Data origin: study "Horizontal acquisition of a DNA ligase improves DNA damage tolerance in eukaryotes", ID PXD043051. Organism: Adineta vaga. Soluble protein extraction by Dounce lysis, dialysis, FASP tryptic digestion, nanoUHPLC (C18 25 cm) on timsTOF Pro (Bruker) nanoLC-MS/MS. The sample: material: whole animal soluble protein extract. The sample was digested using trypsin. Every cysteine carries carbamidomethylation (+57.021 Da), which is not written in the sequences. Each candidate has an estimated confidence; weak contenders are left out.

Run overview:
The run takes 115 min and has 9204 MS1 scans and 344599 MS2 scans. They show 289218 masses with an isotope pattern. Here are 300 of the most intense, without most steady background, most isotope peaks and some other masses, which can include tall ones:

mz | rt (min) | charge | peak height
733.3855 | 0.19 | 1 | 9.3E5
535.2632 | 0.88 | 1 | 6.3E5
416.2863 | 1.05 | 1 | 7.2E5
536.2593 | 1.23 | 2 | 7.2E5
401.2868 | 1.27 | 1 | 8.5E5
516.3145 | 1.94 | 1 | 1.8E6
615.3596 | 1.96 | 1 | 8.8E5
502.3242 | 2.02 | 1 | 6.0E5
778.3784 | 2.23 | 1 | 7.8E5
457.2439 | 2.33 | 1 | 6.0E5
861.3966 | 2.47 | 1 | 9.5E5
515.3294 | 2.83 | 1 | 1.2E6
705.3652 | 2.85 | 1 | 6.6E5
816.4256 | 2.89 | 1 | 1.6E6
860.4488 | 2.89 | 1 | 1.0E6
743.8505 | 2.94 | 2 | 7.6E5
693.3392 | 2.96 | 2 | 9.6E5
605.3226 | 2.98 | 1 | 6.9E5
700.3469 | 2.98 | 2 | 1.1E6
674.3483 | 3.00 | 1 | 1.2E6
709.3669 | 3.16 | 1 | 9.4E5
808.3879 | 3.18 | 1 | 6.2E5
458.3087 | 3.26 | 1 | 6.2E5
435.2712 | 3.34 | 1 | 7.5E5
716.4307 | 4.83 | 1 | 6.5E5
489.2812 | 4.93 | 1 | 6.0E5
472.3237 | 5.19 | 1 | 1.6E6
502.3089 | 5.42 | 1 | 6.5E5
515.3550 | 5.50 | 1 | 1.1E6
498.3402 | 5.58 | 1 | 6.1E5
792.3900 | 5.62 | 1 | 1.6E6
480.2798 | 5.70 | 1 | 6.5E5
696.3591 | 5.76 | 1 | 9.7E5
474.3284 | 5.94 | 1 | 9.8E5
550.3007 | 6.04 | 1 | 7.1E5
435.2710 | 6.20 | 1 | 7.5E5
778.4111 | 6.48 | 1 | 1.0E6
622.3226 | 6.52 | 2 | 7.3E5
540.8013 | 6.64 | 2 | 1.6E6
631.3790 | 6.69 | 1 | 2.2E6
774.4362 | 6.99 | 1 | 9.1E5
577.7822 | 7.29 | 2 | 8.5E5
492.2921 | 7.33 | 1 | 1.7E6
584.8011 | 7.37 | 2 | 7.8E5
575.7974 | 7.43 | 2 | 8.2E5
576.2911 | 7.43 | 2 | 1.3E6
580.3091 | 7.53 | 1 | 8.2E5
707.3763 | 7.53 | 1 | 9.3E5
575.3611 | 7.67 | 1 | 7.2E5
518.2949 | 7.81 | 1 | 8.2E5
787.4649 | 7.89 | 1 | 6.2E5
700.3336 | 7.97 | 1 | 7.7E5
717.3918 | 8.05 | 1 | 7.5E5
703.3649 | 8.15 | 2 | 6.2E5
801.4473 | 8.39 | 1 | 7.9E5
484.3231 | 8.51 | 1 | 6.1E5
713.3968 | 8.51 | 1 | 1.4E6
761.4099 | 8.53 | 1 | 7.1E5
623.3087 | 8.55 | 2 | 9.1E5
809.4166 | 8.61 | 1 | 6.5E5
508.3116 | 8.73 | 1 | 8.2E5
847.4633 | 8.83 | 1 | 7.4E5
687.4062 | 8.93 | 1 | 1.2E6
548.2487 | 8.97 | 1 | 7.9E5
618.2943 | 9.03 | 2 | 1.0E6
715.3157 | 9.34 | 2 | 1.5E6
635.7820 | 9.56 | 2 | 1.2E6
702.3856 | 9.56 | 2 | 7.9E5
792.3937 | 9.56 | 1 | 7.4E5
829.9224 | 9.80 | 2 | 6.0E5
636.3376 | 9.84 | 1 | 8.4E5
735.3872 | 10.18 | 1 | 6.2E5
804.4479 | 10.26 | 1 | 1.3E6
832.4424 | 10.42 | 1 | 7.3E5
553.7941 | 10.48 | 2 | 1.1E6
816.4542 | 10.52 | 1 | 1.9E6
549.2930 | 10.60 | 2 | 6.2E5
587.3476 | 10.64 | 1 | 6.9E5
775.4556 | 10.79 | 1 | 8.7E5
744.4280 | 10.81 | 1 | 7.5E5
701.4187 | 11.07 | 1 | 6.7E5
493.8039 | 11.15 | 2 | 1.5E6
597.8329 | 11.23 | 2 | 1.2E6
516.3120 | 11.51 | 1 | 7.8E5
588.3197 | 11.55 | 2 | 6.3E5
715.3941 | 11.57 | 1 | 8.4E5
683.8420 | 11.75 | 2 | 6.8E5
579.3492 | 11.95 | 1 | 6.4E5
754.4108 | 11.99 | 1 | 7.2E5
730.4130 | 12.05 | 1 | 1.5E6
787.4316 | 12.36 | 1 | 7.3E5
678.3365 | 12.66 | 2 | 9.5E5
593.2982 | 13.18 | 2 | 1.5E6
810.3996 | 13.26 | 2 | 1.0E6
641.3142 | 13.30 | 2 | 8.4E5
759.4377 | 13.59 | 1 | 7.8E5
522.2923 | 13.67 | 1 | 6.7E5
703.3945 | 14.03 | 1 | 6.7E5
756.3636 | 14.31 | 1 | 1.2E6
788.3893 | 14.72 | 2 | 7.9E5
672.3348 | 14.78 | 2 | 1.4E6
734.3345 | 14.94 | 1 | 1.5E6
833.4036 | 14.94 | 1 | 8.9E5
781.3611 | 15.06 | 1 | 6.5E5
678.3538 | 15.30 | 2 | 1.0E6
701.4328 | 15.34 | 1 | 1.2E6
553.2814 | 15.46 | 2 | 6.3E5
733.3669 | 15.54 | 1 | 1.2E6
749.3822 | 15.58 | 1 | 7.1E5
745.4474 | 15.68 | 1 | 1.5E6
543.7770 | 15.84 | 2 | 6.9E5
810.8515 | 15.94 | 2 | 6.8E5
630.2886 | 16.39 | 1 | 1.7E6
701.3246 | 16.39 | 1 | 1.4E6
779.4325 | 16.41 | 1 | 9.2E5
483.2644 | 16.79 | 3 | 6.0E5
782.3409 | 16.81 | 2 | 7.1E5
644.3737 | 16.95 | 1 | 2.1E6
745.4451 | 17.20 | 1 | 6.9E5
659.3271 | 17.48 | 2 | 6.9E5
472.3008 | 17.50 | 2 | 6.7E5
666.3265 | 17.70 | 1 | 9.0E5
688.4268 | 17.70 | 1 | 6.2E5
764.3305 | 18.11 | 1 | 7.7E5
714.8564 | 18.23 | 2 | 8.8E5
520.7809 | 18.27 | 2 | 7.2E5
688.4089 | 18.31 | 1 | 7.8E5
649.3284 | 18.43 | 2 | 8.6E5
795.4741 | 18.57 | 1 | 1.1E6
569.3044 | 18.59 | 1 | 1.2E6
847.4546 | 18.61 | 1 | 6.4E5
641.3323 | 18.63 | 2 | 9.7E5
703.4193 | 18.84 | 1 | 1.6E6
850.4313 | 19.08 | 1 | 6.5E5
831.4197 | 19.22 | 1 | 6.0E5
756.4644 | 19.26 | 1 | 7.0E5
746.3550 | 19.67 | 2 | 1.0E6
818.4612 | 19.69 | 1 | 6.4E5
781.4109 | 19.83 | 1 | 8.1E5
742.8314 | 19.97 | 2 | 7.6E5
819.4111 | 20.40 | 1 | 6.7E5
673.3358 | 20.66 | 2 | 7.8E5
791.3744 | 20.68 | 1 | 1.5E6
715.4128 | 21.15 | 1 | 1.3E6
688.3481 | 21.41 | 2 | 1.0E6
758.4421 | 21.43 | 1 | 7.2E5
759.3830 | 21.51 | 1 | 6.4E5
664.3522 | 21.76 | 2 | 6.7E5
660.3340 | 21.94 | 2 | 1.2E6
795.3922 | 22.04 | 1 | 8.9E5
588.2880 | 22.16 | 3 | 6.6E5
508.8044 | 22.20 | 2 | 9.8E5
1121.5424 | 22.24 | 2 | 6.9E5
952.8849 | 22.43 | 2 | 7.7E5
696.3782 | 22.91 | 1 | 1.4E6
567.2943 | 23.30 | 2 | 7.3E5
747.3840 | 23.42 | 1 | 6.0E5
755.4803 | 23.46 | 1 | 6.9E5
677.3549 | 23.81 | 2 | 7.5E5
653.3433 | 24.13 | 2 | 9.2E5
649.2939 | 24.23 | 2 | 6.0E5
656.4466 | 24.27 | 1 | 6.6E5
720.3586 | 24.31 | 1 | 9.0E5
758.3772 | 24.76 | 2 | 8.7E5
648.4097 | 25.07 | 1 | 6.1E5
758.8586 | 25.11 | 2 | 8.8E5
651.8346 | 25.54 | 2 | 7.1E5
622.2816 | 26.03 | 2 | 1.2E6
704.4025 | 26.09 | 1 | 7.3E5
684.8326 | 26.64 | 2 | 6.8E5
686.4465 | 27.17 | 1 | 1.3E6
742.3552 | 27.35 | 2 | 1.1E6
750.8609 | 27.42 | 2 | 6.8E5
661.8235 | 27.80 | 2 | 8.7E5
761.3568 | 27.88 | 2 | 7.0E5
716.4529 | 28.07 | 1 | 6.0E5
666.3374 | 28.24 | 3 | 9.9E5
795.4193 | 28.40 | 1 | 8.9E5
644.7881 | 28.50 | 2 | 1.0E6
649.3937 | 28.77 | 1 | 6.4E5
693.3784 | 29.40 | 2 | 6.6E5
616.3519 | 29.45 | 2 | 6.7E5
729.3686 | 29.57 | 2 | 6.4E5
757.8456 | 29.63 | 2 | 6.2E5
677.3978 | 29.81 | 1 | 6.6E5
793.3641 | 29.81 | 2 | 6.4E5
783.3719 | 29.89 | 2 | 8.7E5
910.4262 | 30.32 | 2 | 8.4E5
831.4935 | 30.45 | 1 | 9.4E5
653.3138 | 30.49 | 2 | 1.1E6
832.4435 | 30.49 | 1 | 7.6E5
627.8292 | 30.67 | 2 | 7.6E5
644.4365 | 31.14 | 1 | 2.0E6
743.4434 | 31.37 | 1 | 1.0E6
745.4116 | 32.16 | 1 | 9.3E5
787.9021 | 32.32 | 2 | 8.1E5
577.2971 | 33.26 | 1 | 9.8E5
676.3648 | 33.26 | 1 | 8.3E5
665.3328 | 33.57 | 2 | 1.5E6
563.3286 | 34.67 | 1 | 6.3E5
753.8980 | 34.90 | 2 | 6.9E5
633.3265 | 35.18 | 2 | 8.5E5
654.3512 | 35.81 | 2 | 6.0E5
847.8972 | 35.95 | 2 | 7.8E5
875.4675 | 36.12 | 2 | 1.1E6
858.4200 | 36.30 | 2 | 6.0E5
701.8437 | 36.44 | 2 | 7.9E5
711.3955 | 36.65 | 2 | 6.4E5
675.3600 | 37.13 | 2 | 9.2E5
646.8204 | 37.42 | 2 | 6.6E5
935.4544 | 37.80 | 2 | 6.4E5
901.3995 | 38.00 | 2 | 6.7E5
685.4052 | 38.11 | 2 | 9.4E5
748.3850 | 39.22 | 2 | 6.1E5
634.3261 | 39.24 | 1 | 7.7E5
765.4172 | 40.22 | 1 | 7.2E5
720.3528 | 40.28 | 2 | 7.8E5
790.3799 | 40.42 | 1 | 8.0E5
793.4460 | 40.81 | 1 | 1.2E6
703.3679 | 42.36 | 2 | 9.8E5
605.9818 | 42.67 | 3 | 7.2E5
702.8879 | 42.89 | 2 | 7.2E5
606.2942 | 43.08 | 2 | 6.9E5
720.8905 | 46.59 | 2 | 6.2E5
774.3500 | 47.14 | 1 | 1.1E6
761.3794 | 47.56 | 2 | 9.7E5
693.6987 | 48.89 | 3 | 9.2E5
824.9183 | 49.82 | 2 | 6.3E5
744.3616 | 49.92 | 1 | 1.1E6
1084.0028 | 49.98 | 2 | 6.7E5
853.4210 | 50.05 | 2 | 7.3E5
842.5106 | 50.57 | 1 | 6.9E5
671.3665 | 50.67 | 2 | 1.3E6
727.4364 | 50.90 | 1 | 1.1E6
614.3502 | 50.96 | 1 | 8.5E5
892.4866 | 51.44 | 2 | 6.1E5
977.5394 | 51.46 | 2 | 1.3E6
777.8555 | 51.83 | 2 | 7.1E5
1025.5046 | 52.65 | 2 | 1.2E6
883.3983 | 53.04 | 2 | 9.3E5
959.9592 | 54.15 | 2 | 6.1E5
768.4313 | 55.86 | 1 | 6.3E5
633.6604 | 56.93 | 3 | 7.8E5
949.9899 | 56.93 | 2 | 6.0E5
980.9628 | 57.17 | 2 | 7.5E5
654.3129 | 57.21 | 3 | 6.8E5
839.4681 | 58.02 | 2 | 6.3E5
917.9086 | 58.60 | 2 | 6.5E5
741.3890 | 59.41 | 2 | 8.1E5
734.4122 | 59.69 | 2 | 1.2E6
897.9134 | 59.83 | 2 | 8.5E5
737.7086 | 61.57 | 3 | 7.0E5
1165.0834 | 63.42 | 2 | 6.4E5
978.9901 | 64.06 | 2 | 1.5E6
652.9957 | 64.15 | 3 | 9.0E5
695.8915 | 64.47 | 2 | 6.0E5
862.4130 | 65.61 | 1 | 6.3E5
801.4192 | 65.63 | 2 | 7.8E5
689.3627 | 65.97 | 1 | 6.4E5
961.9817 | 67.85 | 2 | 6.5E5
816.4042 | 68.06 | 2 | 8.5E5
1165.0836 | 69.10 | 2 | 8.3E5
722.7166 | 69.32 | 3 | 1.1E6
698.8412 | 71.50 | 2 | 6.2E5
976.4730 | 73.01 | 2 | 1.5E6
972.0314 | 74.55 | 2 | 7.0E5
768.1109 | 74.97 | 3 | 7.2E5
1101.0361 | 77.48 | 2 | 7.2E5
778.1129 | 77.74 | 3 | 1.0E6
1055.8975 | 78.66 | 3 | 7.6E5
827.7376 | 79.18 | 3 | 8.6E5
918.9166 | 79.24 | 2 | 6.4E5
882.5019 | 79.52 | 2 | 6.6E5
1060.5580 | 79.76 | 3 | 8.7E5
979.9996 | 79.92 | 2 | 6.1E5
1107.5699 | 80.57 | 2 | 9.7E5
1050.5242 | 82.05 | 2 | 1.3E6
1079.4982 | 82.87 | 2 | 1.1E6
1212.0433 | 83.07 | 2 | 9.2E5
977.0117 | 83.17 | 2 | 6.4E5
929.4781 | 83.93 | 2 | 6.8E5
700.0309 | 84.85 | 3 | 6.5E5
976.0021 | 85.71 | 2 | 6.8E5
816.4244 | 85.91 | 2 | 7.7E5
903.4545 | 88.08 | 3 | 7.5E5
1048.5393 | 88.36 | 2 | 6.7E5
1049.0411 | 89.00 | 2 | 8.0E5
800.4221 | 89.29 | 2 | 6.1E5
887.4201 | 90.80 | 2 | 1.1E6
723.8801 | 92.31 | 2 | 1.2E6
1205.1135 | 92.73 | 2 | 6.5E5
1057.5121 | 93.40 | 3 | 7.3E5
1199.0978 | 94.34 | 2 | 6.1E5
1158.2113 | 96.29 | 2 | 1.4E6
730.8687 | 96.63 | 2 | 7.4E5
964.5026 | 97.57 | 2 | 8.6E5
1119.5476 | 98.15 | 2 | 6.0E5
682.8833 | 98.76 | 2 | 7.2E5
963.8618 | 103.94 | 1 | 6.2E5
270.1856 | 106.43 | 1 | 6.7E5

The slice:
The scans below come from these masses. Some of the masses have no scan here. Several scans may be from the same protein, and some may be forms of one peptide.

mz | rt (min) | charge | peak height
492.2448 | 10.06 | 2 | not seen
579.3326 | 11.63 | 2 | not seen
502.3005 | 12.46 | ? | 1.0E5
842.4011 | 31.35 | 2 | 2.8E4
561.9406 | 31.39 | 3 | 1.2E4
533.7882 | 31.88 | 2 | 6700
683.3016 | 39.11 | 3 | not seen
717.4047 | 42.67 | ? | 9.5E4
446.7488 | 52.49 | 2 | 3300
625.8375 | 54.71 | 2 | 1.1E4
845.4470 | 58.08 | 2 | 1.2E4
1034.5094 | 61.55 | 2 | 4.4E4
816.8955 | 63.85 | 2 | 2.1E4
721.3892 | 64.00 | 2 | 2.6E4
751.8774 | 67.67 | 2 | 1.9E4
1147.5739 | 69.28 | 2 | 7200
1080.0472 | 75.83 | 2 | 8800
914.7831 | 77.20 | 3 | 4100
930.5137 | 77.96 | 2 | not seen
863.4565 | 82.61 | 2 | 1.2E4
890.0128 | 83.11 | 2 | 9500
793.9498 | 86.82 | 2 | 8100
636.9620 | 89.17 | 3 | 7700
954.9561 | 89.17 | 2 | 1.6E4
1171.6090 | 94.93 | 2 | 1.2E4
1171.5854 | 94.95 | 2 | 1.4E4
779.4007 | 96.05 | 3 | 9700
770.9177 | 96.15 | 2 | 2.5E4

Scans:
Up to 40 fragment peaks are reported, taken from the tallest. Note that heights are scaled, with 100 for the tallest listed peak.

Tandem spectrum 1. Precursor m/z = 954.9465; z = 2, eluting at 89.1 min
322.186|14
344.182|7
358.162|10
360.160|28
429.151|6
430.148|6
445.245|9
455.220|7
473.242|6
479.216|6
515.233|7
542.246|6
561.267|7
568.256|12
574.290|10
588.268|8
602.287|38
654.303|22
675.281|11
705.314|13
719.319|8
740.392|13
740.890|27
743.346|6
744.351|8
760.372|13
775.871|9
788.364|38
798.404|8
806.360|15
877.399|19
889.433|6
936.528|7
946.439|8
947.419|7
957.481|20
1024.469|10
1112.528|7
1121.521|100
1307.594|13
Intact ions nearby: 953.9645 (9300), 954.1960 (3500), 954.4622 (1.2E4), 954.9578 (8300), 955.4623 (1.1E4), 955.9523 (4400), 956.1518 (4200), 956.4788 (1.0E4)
Marked peaks: 1121.521: y9 | 602.287: b5 | 788.364: b6 | 360.160: b3 | 654.303: y10^2 | 877.399: y7 | 806.360: y6 | 322.186: y2 | 760.372: a6 | 1307.594: y10 | 705.314: y5 | 568.256: y4 | 1024.469: y8 | 574.290: a5 | 358.162: internal DIE | 445.245: a4 | 561.267: y9^2 | 473.242: b4
Likeliest peptide: MIDIEWPFATHMDFR (prob. 99%)
From: Signal peptidase complex subunit 1 (EDS130_LOCUS26380, A0A815C7W8, Adineta ricciae)

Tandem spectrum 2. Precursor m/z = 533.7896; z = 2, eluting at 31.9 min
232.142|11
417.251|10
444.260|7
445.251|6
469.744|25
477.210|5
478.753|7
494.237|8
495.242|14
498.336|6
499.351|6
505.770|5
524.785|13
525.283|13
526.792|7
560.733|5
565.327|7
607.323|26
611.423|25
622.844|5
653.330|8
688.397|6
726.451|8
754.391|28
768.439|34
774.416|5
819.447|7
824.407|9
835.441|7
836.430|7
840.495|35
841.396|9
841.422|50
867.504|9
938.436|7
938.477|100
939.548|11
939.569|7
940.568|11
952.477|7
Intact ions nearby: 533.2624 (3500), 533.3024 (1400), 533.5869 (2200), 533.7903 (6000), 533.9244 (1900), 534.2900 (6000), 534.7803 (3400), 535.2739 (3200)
Marked peaks: 938.477: y8 | 841.422: y7 | 754.391: y6 | 607.323: y5 | 469.744: y8^2 | 525.283: p-NH3^2 | 524.785: p-H2O^2 | 232.142: y2 | 824.407: y7-NH3 | 494.237: y4 | 835.441: b7 | 477.210: y4-NH3
Likeliest peptide: KPSFIFDGR (prob. 50%); KPSFLFDGR (prob. 50%)
From: UDP-glucose 6-dehydrogenase (EDS130_LOCUS5167, A0A813TD67, Adineta ricciae)

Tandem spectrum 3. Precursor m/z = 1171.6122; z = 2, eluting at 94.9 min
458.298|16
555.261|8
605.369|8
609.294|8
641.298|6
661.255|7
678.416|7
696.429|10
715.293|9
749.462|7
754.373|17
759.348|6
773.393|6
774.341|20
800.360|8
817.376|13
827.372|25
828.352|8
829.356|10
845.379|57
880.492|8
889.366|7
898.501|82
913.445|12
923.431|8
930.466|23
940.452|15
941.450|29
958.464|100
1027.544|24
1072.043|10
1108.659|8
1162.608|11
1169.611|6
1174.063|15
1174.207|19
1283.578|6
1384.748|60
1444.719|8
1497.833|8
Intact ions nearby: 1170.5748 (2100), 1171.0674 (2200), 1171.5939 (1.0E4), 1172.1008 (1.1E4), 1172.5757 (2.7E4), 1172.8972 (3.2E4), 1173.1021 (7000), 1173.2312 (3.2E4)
Marked peaks: 958.464: b9 | 898.501: y8 | 1384.748: y12 | 845.379: b8 | 827.372: b8-H2O | 1027.544: y9 | 930.466: a9 | 774.341: b7 | 940.452: b9-H2O | 1162.608: p-H2O^2 | 1497.833: y13 | 1444.719: b13 | 555.261: b5-NH3 | 880.492: y8-H2O | 828.352: b8-NH3
Likeliest peptide: ISAWNSDALPIFEPGLDEIVR (prob. 90%)
From: a variant or close relative of UDP-glucose 6-dehydrogenase (EDS130_LOCUS5167, A0A813TD67, Adineta ricciae)

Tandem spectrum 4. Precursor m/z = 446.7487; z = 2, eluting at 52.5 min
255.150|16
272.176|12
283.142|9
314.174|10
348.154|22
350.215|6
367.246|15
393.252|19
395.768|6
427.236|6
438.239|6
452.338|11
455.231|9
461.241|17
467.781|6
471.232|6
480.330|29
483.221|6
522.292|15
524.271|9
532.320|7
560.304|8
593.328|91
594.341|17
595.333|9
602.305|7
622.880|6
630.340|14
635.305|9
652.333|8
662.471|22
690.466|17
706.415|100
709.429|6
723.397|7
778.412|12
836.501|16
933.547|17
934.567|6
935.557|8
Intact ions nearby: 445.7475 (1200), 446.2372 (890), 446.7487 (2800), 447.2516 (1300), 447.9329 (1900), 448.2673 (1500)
Marked peaks: 706.415: y6 | 593.328: y5 | 348.154: internal AEF | 393.252: y3 | 461.241: internal LAEF | 522.292: y4 | 272.176: a2 | 438.239: p-NH3^2
Likeliest peptide: WLAEFVK (prob. 85%)
From: DJ-1/PfpI domain-containing protein (XAT740_LOCUS40475, A0A815U741, Adineta ricciae)

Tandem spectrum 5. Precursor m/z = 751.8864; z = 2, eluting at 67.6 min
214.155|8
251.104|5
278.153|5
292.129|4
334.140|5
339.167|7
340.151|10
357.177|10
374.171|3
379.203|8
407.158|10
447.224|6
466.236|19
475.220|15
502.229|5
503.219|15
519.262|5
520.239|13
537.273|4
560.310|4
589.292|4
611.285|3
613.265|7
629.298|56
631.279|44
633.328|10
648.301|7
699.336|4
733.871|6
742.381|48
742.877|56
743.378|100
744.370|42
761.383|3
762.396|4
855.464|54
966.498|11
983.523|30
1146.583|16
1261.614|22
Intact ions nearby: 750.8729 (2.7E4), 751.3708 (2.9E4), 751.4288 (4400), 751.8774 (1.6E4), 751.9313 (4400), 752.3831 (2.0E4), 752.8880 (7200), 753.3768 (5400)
Marked peaks: 743.378: p-H2O^2+i | 629.298: y5 | 742.877: p-H2O^2 | 855.464: y7 | 742.381: y6 | 631.279: b5-NH3 | 983.523: y8 | 1261.614: y10 | 466.236: y4 | 1146.583: y9 | 503.219: b4-NH3 | 520.239: b4 | 966.498: y8-NH3 | 357.177: b3 | 407.158: internal DYQ | 340.151: b3-NH3 | 214.155: a2 | 379.203: y3 | 339.167: b3-H2O | 648.301: b5 | 278.153: y2 | 251.104: internal YS | 502.229: b4-H2O | 292.129: internal YQ | 611.285: y5-H2O | 761.383: b6
Likeliest peptide: QLDYQLIYSTMK (prob. 99%)
From: UDP-glucose 6-dehydrogenase (EDS130_LOCUS5167, A0A813TD67, Adineta ricciae)

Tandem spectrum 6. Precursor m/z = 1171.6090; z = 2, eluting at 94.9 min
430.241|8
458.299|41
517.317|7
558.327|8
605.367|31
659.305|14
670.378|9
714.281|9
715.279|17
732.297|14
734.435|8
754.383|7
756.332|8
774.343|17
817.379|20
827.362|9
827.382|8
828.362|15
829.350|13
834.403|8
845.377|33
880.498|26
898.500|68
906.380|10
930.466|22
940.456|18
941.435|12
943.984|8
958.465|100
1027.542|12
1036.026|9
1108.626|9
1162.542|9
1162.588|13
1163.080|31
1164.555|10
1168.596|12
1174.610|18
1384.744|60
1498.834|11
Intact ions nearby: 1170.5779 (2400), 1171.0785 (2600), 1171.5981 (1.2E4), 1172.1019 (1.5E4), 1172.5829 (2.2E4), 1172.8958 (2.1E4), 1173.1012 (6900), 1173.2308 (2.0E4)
The same precursor as scan 3 and at about the same time. Recurring here: scan 3's b7, b8, b9, y8, y9 and y12.
Marked peaks: 958.465: b9 | 898.500: y8 | 1384.744: y12 | 845.377: b8 | 1163.080: p-NH3^2 | 880.498: y8-H2O | 930.466: a9 | 817.379: a8 | 940.456: b9-H2O | 1174.610: y10 | 774.343: b7 | 1162.588: p-H2O^2 | 941.435: b9-NH3 | 1027.542: y9 | 1168.596: b11 | 1036.026: y18^2 | 827.362: b8-H2O | 756.332: b7-H2O
Likeliest peptide: ISAWNSDALPIFEPGLDEIVR (prob. 90%)
From: a variant or close relative of UDP-glucose 6-dehydrogenase (EDS130_LOCUS5167, A0A813TD67, Adineta ricciae)

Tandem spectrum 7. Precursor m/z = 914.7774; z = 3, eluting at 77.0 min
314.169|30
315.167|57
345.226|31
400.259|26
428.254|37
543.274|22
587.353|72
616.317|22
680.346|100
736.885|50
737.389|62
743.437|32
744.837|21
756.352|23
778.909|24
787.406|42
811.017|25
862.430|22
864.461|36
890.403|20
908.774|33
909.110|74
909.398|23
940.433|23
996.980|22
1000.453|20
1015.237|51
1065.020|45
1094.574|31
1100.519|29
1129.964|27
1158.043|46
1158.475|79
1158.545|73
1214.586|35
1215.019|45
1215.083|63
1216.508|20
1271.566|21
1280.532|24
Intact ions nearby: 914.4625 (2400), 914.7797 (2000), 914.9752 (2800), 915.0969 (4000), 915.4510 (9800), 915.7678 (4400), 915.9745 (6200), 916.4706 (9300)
Marked peaks: none made
Likeliest peptide: unknown

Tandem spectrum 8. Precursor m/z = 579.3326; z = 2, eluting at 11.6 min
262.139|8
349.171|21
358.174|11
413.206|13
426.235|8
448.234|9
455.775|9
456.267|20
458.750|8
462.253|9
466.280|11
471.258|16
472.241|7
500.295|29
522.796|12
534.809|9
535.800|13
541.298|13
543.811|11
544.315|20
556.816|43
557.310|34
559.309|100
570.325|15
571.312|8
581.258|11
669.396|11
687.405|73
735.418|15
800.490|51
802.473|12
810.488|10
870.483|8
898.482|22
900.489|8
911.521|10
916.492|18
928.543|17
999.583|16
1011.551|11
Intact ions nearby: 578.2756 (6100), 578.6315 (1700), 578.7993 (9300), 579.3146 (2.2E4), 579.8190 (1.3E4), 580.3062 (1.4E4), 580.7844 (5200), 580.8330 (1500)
Marked peaks: 559.309: y5 | 687.405: y6 | 800.490: y7 | 500.295: y9^2 | 349.171: y3 | 456.267: y8-NH3^2 | 928.543: y8 | 999.583: y9 | 471.258: b5 | 570.325: p-H2O^2 | 541.298: y5-H2O | 413.206: internal PLSD | 543.811: y10^2 | 669.396: y6-H2O | 1011.551: b10 | 358.174: b4 | 911.521: y8-NH3 | 462.253: y4 | 534.809: y10-H2O^2 | 455.775: y8-H2O^2 | 262.139: y2
Likeliest peptide: ASAQIKPLSDK (prob. 99%)
From: Uncharacterized protein (XAT740_LOCUS8216, A0A813ZUM7, Adineta ricciae)

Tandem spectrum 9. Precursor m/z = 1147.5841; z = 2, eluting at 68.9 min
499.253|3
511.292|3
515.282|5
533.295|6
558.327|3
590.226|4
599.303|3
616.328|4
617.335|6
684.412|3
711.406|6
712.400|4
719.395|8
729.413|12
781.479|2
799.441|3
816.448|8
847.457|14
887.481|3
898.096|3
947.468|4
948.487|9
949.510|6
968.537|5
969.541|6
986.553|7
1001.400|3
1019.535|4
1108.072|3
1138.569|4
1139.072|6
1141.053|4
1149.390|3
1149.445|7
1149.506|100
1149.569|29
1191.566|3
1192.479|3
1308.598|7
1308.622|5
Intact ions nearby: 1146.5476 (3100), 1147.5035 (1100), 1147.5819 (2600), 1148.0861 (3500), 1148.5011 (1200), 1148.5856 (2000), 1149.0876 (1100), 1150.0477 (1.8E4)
Marked peaks: 847.457: y9 | 729.413: b7 | 948.487: y10 | 816.448: b8 | 719.395: y7 | 1308.598: y13 | 986.553: b10 | 1139.072: p-NH3^2 | 533.295: y5 | 711.406: b7-H2O | 969.541: b10-NH3 | 515.282: b5 | 968.537: b10-H2O | 616.328: b6 | 947.468: y19^2 | 1138.569: p-H2O^2 | 712.400: b7-NH3 | 1019.535: y11 | 599.303: b6-NH3 | 887.481: b9
Likeliest peptide: ISSINTISAVCEATGASVSEVAK (prob. 99%)
From: UDP-glucose 6-dehydrogenase (EDS130_LOCUS5167, A0A813TD67, Adineta ricciae)

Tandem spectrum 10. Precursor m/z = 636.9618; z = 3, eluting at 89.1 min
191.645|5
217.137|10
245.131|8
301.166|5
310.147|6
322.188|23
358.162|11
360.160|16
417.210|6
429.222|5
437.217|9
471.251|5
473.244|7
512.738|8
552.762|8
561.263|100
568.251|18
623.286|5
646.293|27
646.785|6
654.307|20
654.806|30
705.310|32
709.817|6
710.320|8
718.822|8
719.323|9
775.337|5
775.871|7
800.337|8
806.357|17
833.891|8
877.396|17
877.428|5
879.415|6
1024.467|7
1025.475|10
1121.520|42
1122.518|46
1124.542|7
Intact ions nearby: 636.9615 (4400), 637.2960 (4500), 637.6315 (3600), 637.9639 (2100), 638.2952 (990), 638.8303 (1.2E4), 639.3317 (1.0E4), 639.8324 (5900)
The same neutral mass as scan 1, in a different charge state and at about the same time. Shared peaks include that scan's y4, y5, y6, y7, y8, y9, y9^2 and y10^2.
Marked peaks: 561.263: y9^2 | 1122.518: y9+i | 1121.520: y9 | 705.310: y5 | 654.806: y10^2+i | 322.188: y2 | 654.307: y10^2 | 568.251: y4 | 877.396: y7 | 806.357: y6 | 360.160: b3 | 358.162: internal DIE | 217.137: a2 | 719.323: y11^2+i | 437.217: y3 | 718.822: y11^2 | 710.320: y11-NH3^2 | 512.738: y8^2 | 245.131: b2 | 1024.467: y8 | 473.244: b4 | 417.210: internal PFAT | 709.817: y11-H2O^2
Likeliest peptide: MIDIEWPFATHMDFR (prob. 99%)
From: Signal peptidase complex subunit 1 (EDS130_LOCUS26380, A0A815C7W8, Adineta ricciae)

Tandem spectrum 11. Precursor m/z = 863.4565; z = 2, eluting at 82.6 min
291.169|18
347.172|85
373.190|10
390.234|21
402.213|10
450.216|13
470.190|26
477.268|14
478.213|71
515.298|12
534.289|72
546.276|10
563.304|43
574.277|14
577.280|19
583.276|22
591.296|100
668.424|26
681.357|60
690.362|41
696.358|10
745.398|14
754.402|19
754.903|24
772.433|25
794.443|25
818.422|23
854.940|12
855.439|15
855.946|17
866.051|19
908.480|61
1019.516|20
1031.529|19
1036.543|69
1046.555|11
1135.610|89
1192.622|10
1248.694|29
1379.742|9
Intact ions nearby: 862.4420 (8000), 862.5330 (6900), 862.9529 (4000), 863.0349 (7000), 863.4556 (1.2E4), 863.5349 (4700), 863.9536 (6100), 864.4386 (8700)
Marked peaks: 591.296: b5 | 1135.610: y11 | 347.172: b3 | 534.289: y6 | 478.213: b4 | 1036.543: y10 | 908.480: y9 | 681.357: y7 | 563.304: a5 | 690.362: b6 | 1248.694: y12 | 794.443: y8 | 754.903: y14^2+i | 818.422: b7 | 390.234: y4 | 1019.516: y10-NH3 | 754.402: y14^2 | 291.169: y3 | 855.946: p-NH3^2+2i | 855.439: p-NH3^2+i | 574.277: b5-NH3 | 745.398: y14-H2O^2 | 477.268: y5 | 450.216: a4 | 854.940: p-NH3^2 | 373.190: internal QMI | 1192.622: b10 | 1379.742: y13
Likeliest peptide: FAQMIVQNLFGSVSGK (prob. 99%)
From: a variant or close relative of UDP-glucose 6-dehydrogenase (EDS130_LOCUS5167, A0A813TD67, Adineta ricciae)

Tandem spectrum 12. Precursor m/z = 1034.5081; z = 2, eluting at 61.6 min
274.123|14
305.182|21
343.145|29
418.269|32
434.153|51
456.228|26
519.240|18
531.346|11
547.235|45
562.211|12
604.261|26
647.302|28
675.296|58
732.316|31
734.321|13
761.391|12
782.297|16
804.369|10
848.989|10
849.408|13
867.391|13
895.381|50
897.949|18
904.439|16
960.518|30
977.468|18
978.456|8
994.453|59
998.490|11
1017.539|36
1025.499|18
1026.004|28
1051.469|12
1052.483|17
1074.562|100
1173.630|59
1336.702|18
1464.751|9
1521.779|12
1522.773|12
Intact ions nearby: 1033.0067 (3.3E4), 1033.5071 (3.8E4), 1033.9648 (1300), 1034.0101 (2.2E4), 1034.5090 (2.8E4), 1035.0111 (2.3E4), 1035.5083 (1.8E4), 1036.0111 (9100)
Marked peaks: 1074.562: y11 | 994.453: b9 | 1173.630: y12 | 675.296: b6 | 434.153: b3 | 895.381: b8 | 547.235: b4 | 1017.539: y10 | 418.269: y4 | 732.316: b7 | 960.518: y9 | 1026.004: p-NH3^2 | 647.302: a6 | 604.261: b5 | 305.182: y3 | 1025.499: p-H2O^2 | 897.949: y18^2 | 519.240: a4 | 1336.702: y13 | 274.123: b2 | 867.391: a8 | 761.391: y16^2 | 1522.773: y16+i | 1521.779: y16 | 1051.469: b10 | 531.346: y5 | 1464.751: y15
Likeliest peptide: ICCIGAGYVGGPTCAIIASK (prob. 99%)
From: UDP-glucose 6-dehydrogenase (EDS130_LOCUS5167, A0A813TD67, Adineta ricciae)

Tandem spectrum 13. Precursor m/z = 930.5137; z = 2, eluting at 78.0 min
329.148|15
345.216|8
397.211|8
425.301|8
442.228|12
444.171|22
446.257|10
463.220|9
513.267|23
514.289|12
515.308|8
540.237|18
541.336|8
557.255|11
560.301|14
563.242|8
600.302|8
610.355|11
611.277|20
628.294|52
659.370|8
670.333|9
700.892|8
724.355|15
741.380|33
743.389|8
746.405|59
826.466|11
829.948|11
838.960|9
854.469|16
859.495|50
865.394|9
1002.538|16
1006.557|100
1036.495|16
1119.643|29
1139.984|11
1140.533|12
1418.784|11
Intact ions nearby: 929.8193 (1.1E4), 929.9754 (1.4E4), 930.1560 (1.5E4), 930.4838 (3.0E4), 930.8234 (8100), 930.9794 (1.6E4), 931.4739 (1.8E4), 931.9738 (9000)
Marked peaks: 1006.557: y9 | 746.405: y7 | 628.294: b6 | 859.495: y8 | 741.380: b7 | 1119.643: y10 | 513.267: b5 | 444.171: internal QEAD | 611.277: b6-NH3 | 854.469: b8 | 329.148: internal QEA | 724.355: b7-NH3 | 560.301: y5 | 442.228: b4 | 826.466: a8 | 1418.784: y13 | 829.948: y15-NH3^2 | 446.257: y4 | 659.370: y6 | 700.892: y13-H2O^2 | 600.302: a6 | 345.216: y3
Likeliest peptide: AIQEADLIFISVNTPTK (prob. 99%)
From: a variant or close relative of UDP-glucose 6-dehydrogenase (EDS130_LOCUS5167, A0A813TD67, Adineta ricciae)

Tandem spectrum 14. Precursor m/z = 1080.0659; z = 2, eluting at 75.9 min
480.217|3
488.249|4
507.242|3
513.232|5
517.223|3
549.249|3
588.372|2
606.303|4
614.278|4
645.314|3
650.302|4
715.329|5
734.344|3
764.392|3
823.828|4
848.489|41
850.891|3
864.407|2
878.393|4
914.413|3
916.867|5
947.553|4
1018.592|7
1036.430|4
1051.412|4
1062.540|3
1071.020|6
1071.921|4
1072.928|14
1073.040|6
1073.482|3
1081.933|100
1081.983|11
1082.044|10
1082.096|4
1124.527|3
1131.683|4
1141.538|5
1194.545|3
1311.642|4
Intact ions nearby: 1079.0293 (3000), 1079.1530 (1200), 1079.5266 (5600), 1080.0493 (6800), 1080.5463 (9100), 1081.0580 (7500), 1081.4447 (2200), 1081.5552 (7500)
Marked peaks: 848.489: y7 | 1018.592: y9 | 1141.538: b11 | 947.553: y8 | 1311.642: b13 | 650.302: b7 | 1131.683: y10 | 549.249: b6 | 914.413: b9 | 588.372: y5
Likeliest peptide: SSSTSVTTYNIAVPYSLLQK (prob. 90%)
From: Uncharacterized protein (XAT740_LOCUS8216, A0A813ZUM7, Adineta ricciae)

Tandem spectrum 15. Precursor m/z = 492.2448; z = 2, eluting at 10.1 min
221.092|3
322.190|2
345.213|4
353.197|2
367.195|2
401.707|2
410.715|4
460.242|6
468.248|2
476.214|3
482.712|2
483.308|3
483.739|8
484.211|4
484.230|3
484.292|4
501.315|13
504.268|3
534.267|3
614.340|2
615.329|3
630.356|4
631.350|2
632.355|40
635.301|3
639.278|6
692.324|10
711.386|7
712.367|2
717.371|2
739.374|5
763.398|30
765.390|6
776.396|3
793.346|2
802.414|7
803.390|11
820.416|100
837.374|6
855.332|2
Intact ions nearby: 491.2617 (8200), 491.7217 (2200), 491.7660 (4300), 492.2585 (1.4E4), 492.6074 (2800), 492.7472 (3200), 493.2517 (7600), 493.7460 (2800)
Marked peaks: 820.416: y7 | 632.355: y5 | 763.398: y6 | 501.315: y4 | 803.390: y7-NH3 | 802.414: y7-H2O | 837.374: b7 | 639.278: b5 | 410.715: y7^2 | 345.213: y3 | 484.292: y4-NH3 | 476.214: internal GMMR | 221.092: b2 | 483.308: y4-H2O | 615.329: y5-NH3 | 614.340: y5-H2O | 401.707: y7-H2O^2
Likeliest peptide: YGMMRPTK (prob. 99%)
From: Phytanoyl-CoA dioxygenase (BJG266_LOCUS7683, A0A813W6W5, Adineta steineri)

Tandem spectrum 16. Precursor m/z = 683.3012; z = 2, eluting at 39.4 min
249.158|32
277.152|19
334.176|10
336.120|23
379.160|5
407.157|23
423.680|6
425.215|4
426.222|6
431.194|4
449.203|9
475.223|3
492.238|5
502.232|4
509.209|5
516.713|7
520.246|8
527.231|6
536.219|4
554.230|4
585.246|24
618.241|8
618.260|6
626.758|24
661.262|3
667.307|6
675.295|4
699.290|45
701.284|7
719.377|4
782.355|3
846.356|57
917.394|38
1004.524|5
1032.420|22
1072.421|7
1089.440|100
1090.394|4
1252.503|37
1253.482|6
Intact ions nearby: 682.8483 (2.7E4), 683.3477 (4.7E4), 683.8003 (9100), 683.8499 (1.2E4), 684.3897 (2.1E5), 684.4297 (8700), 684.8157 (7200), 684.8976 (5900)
Marked peaks: 1089.440: y9 | 846.356: y6 | 699.290: y5 | 917.394: y7 | 1252.503: y10 | 249.158: a2 | 585.246: y4 | 626.758: y10^2 | 336.120: internal YGD | 407.157: internal YGDA | 1032.420: y8 | 277.152: b2 | 334.176: b3 | 449.203: b4 | 520.246: b5 | 618.241: y10-NH3^2 | 1072.421: y9-NH3 | 516.713: y8^2 | 423.680: y6^2 | 667.307: b6 | 502.232: b5-H2O | 425.215: y3 | 536.219: y9-H2O^2 | 431.194: b4-H2O
Likeliest peptide: IYGDAFNCSYR (prob. 99%)
From: Protein FAM136A (BJG266_LOCUS20289, A0A814MMV8, Adineta steineri)

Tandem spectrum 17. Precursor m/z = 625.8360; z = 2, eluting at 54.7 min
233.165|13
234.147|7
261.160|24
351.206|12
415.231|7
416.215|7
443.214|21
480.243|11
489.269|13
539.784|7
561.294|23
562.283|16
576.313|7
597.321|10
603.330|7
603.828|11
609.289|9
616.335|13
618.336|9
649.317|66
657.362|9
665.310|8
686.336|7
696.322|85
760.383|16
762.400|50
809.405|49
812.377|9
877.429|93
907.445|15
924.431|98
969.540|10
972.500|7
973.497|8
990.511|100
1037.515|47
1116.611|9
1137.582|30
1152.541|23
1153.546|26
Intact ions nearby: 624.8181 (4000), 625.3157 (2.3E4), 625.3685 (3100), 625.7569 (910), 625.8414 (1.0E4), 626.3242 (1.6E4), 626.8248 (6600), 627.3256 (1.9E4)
Marked peaks: 990.511: y9 | 877.429: y8 | 649.317: y6 | 762.400: y7 | 1137.582: y10 | 261.160: b2 | 562.283: y5 | 489.269: b4 | 233.165: a2 | 973.497: y9-H2O+i | 972.500: y9-H2O | 416.215: y4-NH3 | 415.231: y4-H2O
Likeliest peptide: IFLDLSEQTGK (prob. 99%)
From: UDP-glucose 6-dehydrogenase (EDS130_LOCUS5167, A0A813TD67, Adineta ricciae)

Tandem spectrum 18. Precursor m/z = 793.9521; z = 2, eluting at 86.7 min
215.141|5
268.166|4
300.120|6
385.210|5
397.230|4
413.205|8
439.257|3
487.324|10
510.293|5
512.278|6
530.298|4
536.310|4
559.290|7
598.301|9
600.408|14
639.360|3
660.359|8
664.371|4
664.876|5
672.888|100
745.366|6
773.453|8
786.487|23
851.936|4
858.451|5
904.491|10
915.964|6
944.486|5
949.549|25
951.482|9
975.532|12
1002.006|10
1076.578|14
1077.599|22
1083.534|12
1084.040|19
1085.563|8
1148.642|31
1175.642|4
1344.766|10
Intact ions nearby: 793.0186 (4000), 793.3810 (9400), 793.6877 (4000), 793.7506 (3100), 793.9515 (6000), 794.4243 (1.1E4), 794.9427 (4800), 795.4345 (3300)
Marked peaks: 672.888: y11^2 | 1148.642: y9 | 949.549: y7 | 786.487: y6 | 600.408: y5 | 487.324: y4 | 1344.766: y11 | 559.290: internal PVAQY | 745.366: internal PVAQYW | 664.876: y11-NH3^2+i | 510.293: b5 | 215.141: a2 | 268.166: internal PVA | 664.371: y11-NH3^2 | 439.257: b4
Likeliest peptide: LEPVAQYWLQVIK (prob. 99%)
From: UDP-glucose 6-dehydrogenase (EDS130_LOCUS5167, A0A813TD67, Adineta ricciae)

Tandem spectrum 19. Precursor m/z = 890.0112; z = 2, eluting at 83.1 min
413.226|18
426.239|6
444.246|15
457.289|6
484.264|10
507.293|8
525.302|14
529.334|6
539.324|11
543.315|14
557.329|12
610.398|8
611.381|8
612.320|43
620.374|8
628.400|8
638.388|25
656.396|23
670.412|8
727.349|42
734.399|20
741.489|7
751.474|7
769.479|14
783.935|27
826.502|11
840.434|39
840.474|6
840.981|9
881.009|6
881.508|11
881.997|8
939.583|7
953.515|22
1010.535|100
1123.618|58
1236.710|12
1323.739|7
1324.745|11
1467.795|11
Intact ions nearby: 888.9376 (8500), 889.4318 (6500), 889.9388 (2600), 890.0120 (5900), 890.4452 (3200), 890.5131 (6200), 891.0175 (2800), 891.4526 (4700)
Marked peaks: none made
Likeliest peptide: unidentified

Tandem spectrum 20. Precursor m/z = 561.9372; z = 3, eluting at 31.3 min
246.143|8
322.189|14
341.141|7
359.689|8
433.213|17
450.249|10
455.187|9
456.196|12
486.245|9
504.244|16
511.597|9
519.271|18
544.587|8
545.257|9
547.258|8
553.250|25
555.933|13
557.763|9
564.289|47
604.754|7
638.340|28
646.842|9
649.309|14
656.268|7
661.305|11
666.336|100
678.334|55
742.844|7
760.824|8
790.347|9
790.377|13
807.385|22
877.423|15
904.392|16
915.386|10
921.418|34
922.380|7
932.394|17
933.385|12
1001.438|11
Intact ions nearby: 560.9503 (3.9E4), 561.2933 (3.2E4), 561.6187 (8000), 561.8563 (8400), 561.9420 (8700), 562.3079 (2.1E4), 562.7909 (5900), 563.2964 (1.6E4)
Marked peaks: 666.336: b6 | 921.418: y7 | 638.340: a6 | 807.385: y6 | 519.271: b5 | 433.213: y3-NH3 | 904.392: y7-NH3 | 877.423: b8 | 649.309: b6-NH3 | 322.189: y2 | 555.933: p-H2O^3 | 1001.438: y8-NH3 | 661.305: y5-H2O | 450.249: y3 | 790.347: y6-NH3 | 547.258: y4-H2O
Likeliest peptide: LPHGNFPNQNDQFR (prob. 90%)
From: Phytanoyl-CoA dioxygenase (BJG266_LOCUS7683, A0A813W6W5, Adineta steineri)

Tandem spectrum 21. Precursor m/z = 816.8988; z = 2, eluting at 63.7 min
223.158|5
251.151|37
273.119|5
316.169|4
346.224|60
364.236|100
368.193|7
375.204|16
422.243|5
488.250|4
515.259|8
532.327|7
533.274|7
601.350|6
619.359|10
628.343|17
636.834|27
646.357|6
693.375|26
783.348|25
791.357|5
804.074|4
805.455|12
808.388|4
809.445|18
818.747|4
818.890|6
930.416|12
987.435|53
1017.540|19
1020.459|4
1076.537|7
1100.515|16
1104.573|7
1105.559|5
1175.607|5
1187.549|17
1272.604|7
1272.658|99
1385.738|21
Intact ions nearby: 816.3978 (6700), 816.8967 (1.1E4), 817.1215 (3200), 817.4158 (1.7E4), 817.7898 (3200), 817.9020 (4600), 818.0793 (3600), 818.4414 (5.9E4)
Marked peaks: 987.435: y9 | 783.348: y7 | 1187.549: y11 | 628.343: b6-H2O | 375.204: b3 | 1100.515: y10 | 930.416: y8 | 515.259: b5-H2O | 533.274: b5 | 646.357: b6 | 422.243: y3 | 273.119: internal NAS | 808.388: p-NH3^2
Likeliest peptide: FLNASIGFGGSCFQK (prob. 99%)
From: UDP-glucose 6-dehydrogenase (EDS130_LOCUS5167, A0A813TD67, Adineta ricciae)

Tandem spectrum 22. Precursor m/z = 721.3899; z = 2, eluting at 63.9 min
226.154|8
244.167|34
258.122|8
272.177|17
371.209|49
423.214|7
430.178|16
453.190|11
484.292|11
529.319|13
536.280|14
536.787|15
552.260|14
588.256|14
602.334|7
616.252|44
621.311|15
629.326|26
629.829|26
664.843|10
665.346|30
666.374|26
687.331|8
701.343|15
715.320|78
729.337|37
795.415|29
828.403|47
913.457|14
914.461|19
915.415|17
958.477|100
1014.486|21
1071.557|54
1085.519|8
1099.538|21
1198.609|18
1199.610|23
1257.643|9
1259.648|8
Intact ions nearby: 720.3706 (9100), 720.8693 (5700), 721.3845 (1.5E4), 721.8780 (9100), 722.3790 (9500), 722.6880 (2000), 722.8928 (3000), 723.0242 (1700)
Marked peaks: 958.477: y7 | 1071.557: y8 | 371.209: b3 | 616.252: internal YEHW | 244.167: y2 | 795.415: y6 | 629.829: y9^2+i | 666.374: y5 | 629.326: y9^2 | 1199.610: b9+i | 1099.538: b8 | 1198.609: b9 | 536.787: y8^2+i | 536.280: y8^2 | 552.260: internal EHWV | 913.457: b7 | 529.319: y4 | 453.190: internal EHW | 484.292: b4 | 664.843: y10^2 | 1257.643: y9 | 226.154: y2-H2O | 258.122: internal AW | 423.214: internal HWV
Likeliest peptide: LAWIYEHWVPK (prob. 99%)
From: UDP-glucose 6-dehydrogenase (EDS130_LOCUS5167, A0A813TD67, Adineta ricciae)

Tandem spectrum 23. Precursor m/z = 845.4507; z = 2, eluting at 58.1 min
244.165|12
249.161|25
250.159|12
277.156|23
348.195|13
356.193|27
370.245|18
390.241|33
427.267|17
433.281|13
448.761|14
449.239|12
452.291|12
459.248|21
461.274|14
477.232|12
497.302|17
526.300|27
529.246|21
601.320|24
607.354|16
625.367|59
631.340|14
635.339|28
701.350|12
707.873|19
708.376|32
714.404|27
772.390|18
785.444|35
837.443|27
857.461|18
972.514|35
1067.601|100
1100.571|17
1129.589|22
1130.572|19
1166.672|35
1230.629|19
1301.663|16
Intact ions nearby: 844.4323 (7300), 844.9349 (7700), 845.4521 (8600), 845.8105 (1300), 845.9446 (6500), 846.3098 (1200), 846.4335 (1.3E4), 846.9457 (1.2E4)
Marked peaks: 972.514: y8 | 390.241: b3 | 635.339: y5 | 249.161: a2 | 277.156: b2 | 772.390: y6 | 1100.571: y10 | 461.274: b4 | 433.281: a4 | 244.165: y2
Likeliest peptide: YLLAEGASLHIYDPK (prob. 50%); YLIAEGASLHIYDPK (prob. 50%)
From: UDP-glucose 6-dehydrogenase (EDS130_LOCUS5167, A0A813TD67, Adineta ricciae)

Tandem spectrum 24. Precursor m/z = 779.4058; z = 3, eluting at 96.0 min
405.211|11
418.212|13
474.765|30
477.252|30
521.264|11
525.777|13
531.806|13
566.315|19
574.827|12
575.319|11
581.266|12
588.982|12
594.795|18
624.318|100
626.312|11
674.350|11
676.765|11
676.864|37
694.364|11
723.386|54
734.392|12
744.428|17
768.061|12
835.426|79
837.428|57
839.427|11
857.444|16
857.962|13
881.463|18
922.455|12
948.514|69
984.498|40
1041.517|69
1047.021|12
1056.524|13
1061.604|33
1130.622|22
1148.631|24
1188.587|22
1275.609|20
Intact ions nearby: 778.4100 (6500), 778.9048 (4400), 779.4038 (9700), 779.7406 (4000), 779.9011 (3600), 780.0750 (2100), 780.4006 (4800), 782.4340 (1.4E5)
Marked peaks: 624.318: y5 | 835.426: b7 | 948.514: b8 | 1041.517: y9 | 837.428: y7 | 723.386: y6 | 984.498: y8 | 676.864: b12^2 | 1061.604: b9 | 477.252: y4 | 474.765: b8^2 | 1148.631: b10 | 1130.622: b10-H2O | 1188.587: y10 | 1275.609: y11 | 594.795: y10^2 | 1047.021: y18-NH3^2 | 521.264: y9^2 | 405.211: internal LSFG
Likeliest peptide: LILDHDQLLSFGFNVFCIGK (prob. 99%)
From: UDP-glucose 6-dehydrogenase (EDS130_LOCUS5167, A0A813TD67, Adineta ricciae)

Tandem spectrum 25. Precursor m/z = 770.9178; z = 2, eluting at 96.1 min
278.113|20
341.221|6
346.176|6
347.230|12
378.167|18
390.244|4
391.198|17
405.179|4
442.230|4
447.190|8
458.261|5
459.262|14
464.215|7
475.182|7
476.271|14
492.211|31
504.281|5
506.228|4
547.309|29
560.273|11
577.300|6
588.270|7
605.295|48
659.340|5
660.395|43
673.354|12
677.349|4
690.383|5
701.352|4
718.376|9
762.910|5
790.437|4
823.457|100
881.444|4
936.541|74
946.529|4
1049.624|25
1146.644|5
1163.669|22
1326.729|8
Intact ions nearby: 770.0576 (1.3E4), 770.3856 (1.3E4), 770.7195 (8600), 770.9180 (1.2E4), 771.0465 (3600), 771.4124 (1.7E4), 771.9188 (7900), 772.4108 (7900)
Marked peaks: 823.457: y7 | 936.541: y8 | 605.295: b5 | 660.395: y6 | 492.211: b4 | 547.309: y5 | 1049.624: y9 | 1163.669: y10 | 278.113: internal YN | 378.167: b3 | 391.198: internal YNL | 476.271: y4 | 347.230: y3 | 718.376: b6 | 1326.729: y11 | 588.270: b5-NH3 | 464.215: a4 | 475.182: b4-NH3 | 577.300: a5 | 341.221: internal NLI | 458.261: y4-H2O | 690.383: a6 | 1146.644: y10-NH3 | 504.281: internal YNLI | 881.444: b7 | 701.352: b6-NH3
Likeliest peptide: DVYNLIYLAESLK (prob. 99%)
From: UDP-glucose 6-dehydrogenase (EDS130_LOCUS5167, A0A813TD67, Adineta ricciae)

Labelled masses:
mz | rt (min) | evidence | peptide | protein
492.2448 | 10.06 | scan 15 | YGMMRPTK | Phytanoyl-CoA dioxygenase (A0A813W6W5)
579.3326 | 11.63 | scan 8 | ASAQIKPLSDK | Uncharacterized protein (A0A813ZUM7)
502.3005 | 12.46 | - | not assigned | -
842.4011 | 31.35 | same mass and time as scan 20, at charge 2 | LPHGNFPNQNDQFR | Phytanoyl-CoA dioxygenase (A0A813W6W5)
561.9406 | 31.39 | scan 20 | LPHGNFPNQNDQFR | Phytanoyl-CoA dioxygenase (A0A813W6W5)
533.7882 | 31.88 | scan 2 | KPSFIFDGR (I or L uncertain) | UDP-glucose 6-dehydrogenase (A0A813TD67)
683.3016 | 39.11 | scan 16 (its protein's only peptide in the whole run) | IYGDAFNCSYR | Protein FAM136A (A0A814MMV8) (rests on one peptide)
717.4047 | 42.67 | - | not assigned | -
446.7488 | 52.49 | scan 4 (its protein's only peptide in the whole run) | WLAEFVK | DJ-1/PfpI domain-containing protein (A0A815U741) (rests on one peptide)
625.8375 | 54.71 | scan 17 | IFLDLSEQTGK | UDP-glucose 6-dehydrogenase (A0A813TD67)
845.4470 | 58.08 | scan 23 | YLLAEGASLHIYDPK (I or L uncertain) | UDP-glucose 6-dehydrogenase (A0A813TD67)
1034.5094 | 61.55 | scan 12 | ICCIGAGYVGGPTCAIIASK | UDP-glucose 6-dehydrogenase (A0A813TD67)
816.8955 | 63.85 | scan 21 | FLNASIGFGGSCFQK | UDP-glucose 6-dehydrogenase (A0A813TD67)
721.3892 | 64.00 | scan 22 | LAWIYEHWVPK | UDP-glucose 6-dehydrogenase (A0A813TD67)
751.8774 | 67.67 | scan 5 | QLDYQLIYSTMK | UDP-glucose 6-dehydrogenase (A0A813TD67)
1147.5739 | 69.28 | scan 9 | ISSINTISAVCEATGASVSEVAK | UDP-glucose 6-dehydrogenase (A0A813TD67)
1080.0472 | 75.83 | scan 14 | SSSTSVTTYNIAVPYSLLQK | Uncharacterized protein (A0A813ZUM7)
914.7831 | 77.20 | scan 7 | not assigned | -
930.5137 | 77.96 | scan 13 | AIQEADLIFISVNTPTK | a variant or close relative of UDP-glucose 6-dehydrogenase (A0A813TD67)
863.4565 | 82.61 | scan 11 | FAQMIVQNLFGSVSGK | a variant or close relative of UDP-glucose 6-dehydrogenase (A0A813TD67)
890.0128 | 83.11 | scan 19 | not assigned | -
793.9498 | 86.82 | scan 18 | LEPVAQYWLQVIK | UDP-glucose 6-dehydrogenase (A0A813TD67)
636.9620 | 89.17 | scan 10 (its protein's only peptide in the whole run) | MIDIEWPFATHMDFR | Signal peptidase complex subunit 1 (A0A815C7W8) (rests on one peptide)
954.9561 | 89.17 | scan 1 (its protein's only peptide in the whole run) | MIDIEWPFATHMDFR | Signal peptidase complex subunit 1 (A0A815C7W8) (rests on one peptide)
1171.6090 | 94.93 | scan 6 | ISAWNSDALPIFEPGLDEIVR | a variant or close relative of UDP-glucose 6-dehydrogenase (A0A813TD67)
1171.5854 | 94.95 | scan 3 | ISAWNSDALPIFEPGLDEIVR | a variant or close relative of UDP-glucose 6-dehydrogenase (A0A813TD67)
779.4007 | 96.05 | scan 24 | LILDHDQLLSFGFNVFCIGK | UDP-glucose 6-dehydrogenase (A0A813TD67)
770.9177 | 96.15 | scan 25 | DVYNLIYLAESLK | UDP-glucose 6-dehydrogenase (A0A813TD67)

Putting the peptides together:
- Scans 2, 3, 5, 6, 9, 11, 12, 13, 17, 18, 21, 22, 23, 24 and 25: 14 peptides of UDP-glucose 6-dehydrogenase (EDS130_LOCUS5167, A0A813TD67, Adineta ricciae) or of its close relatives.
- Scans 8 and 14: 2 peptides of Uncharacterized protein (XAT740_LOCUS8216, A0A813ZUM7, Adineta ricciae). These scans cover residues 151-161 and 375-394 of its 1470 residues.
- Scans 15 and 20: 2 peptides of Phytanoyl-CoA dioxygenase (BJG266_LOCUS7683, A0A813W6W5, Adineta steineri). These scans cover residues 130-137 and 253-266 of its 336 residues.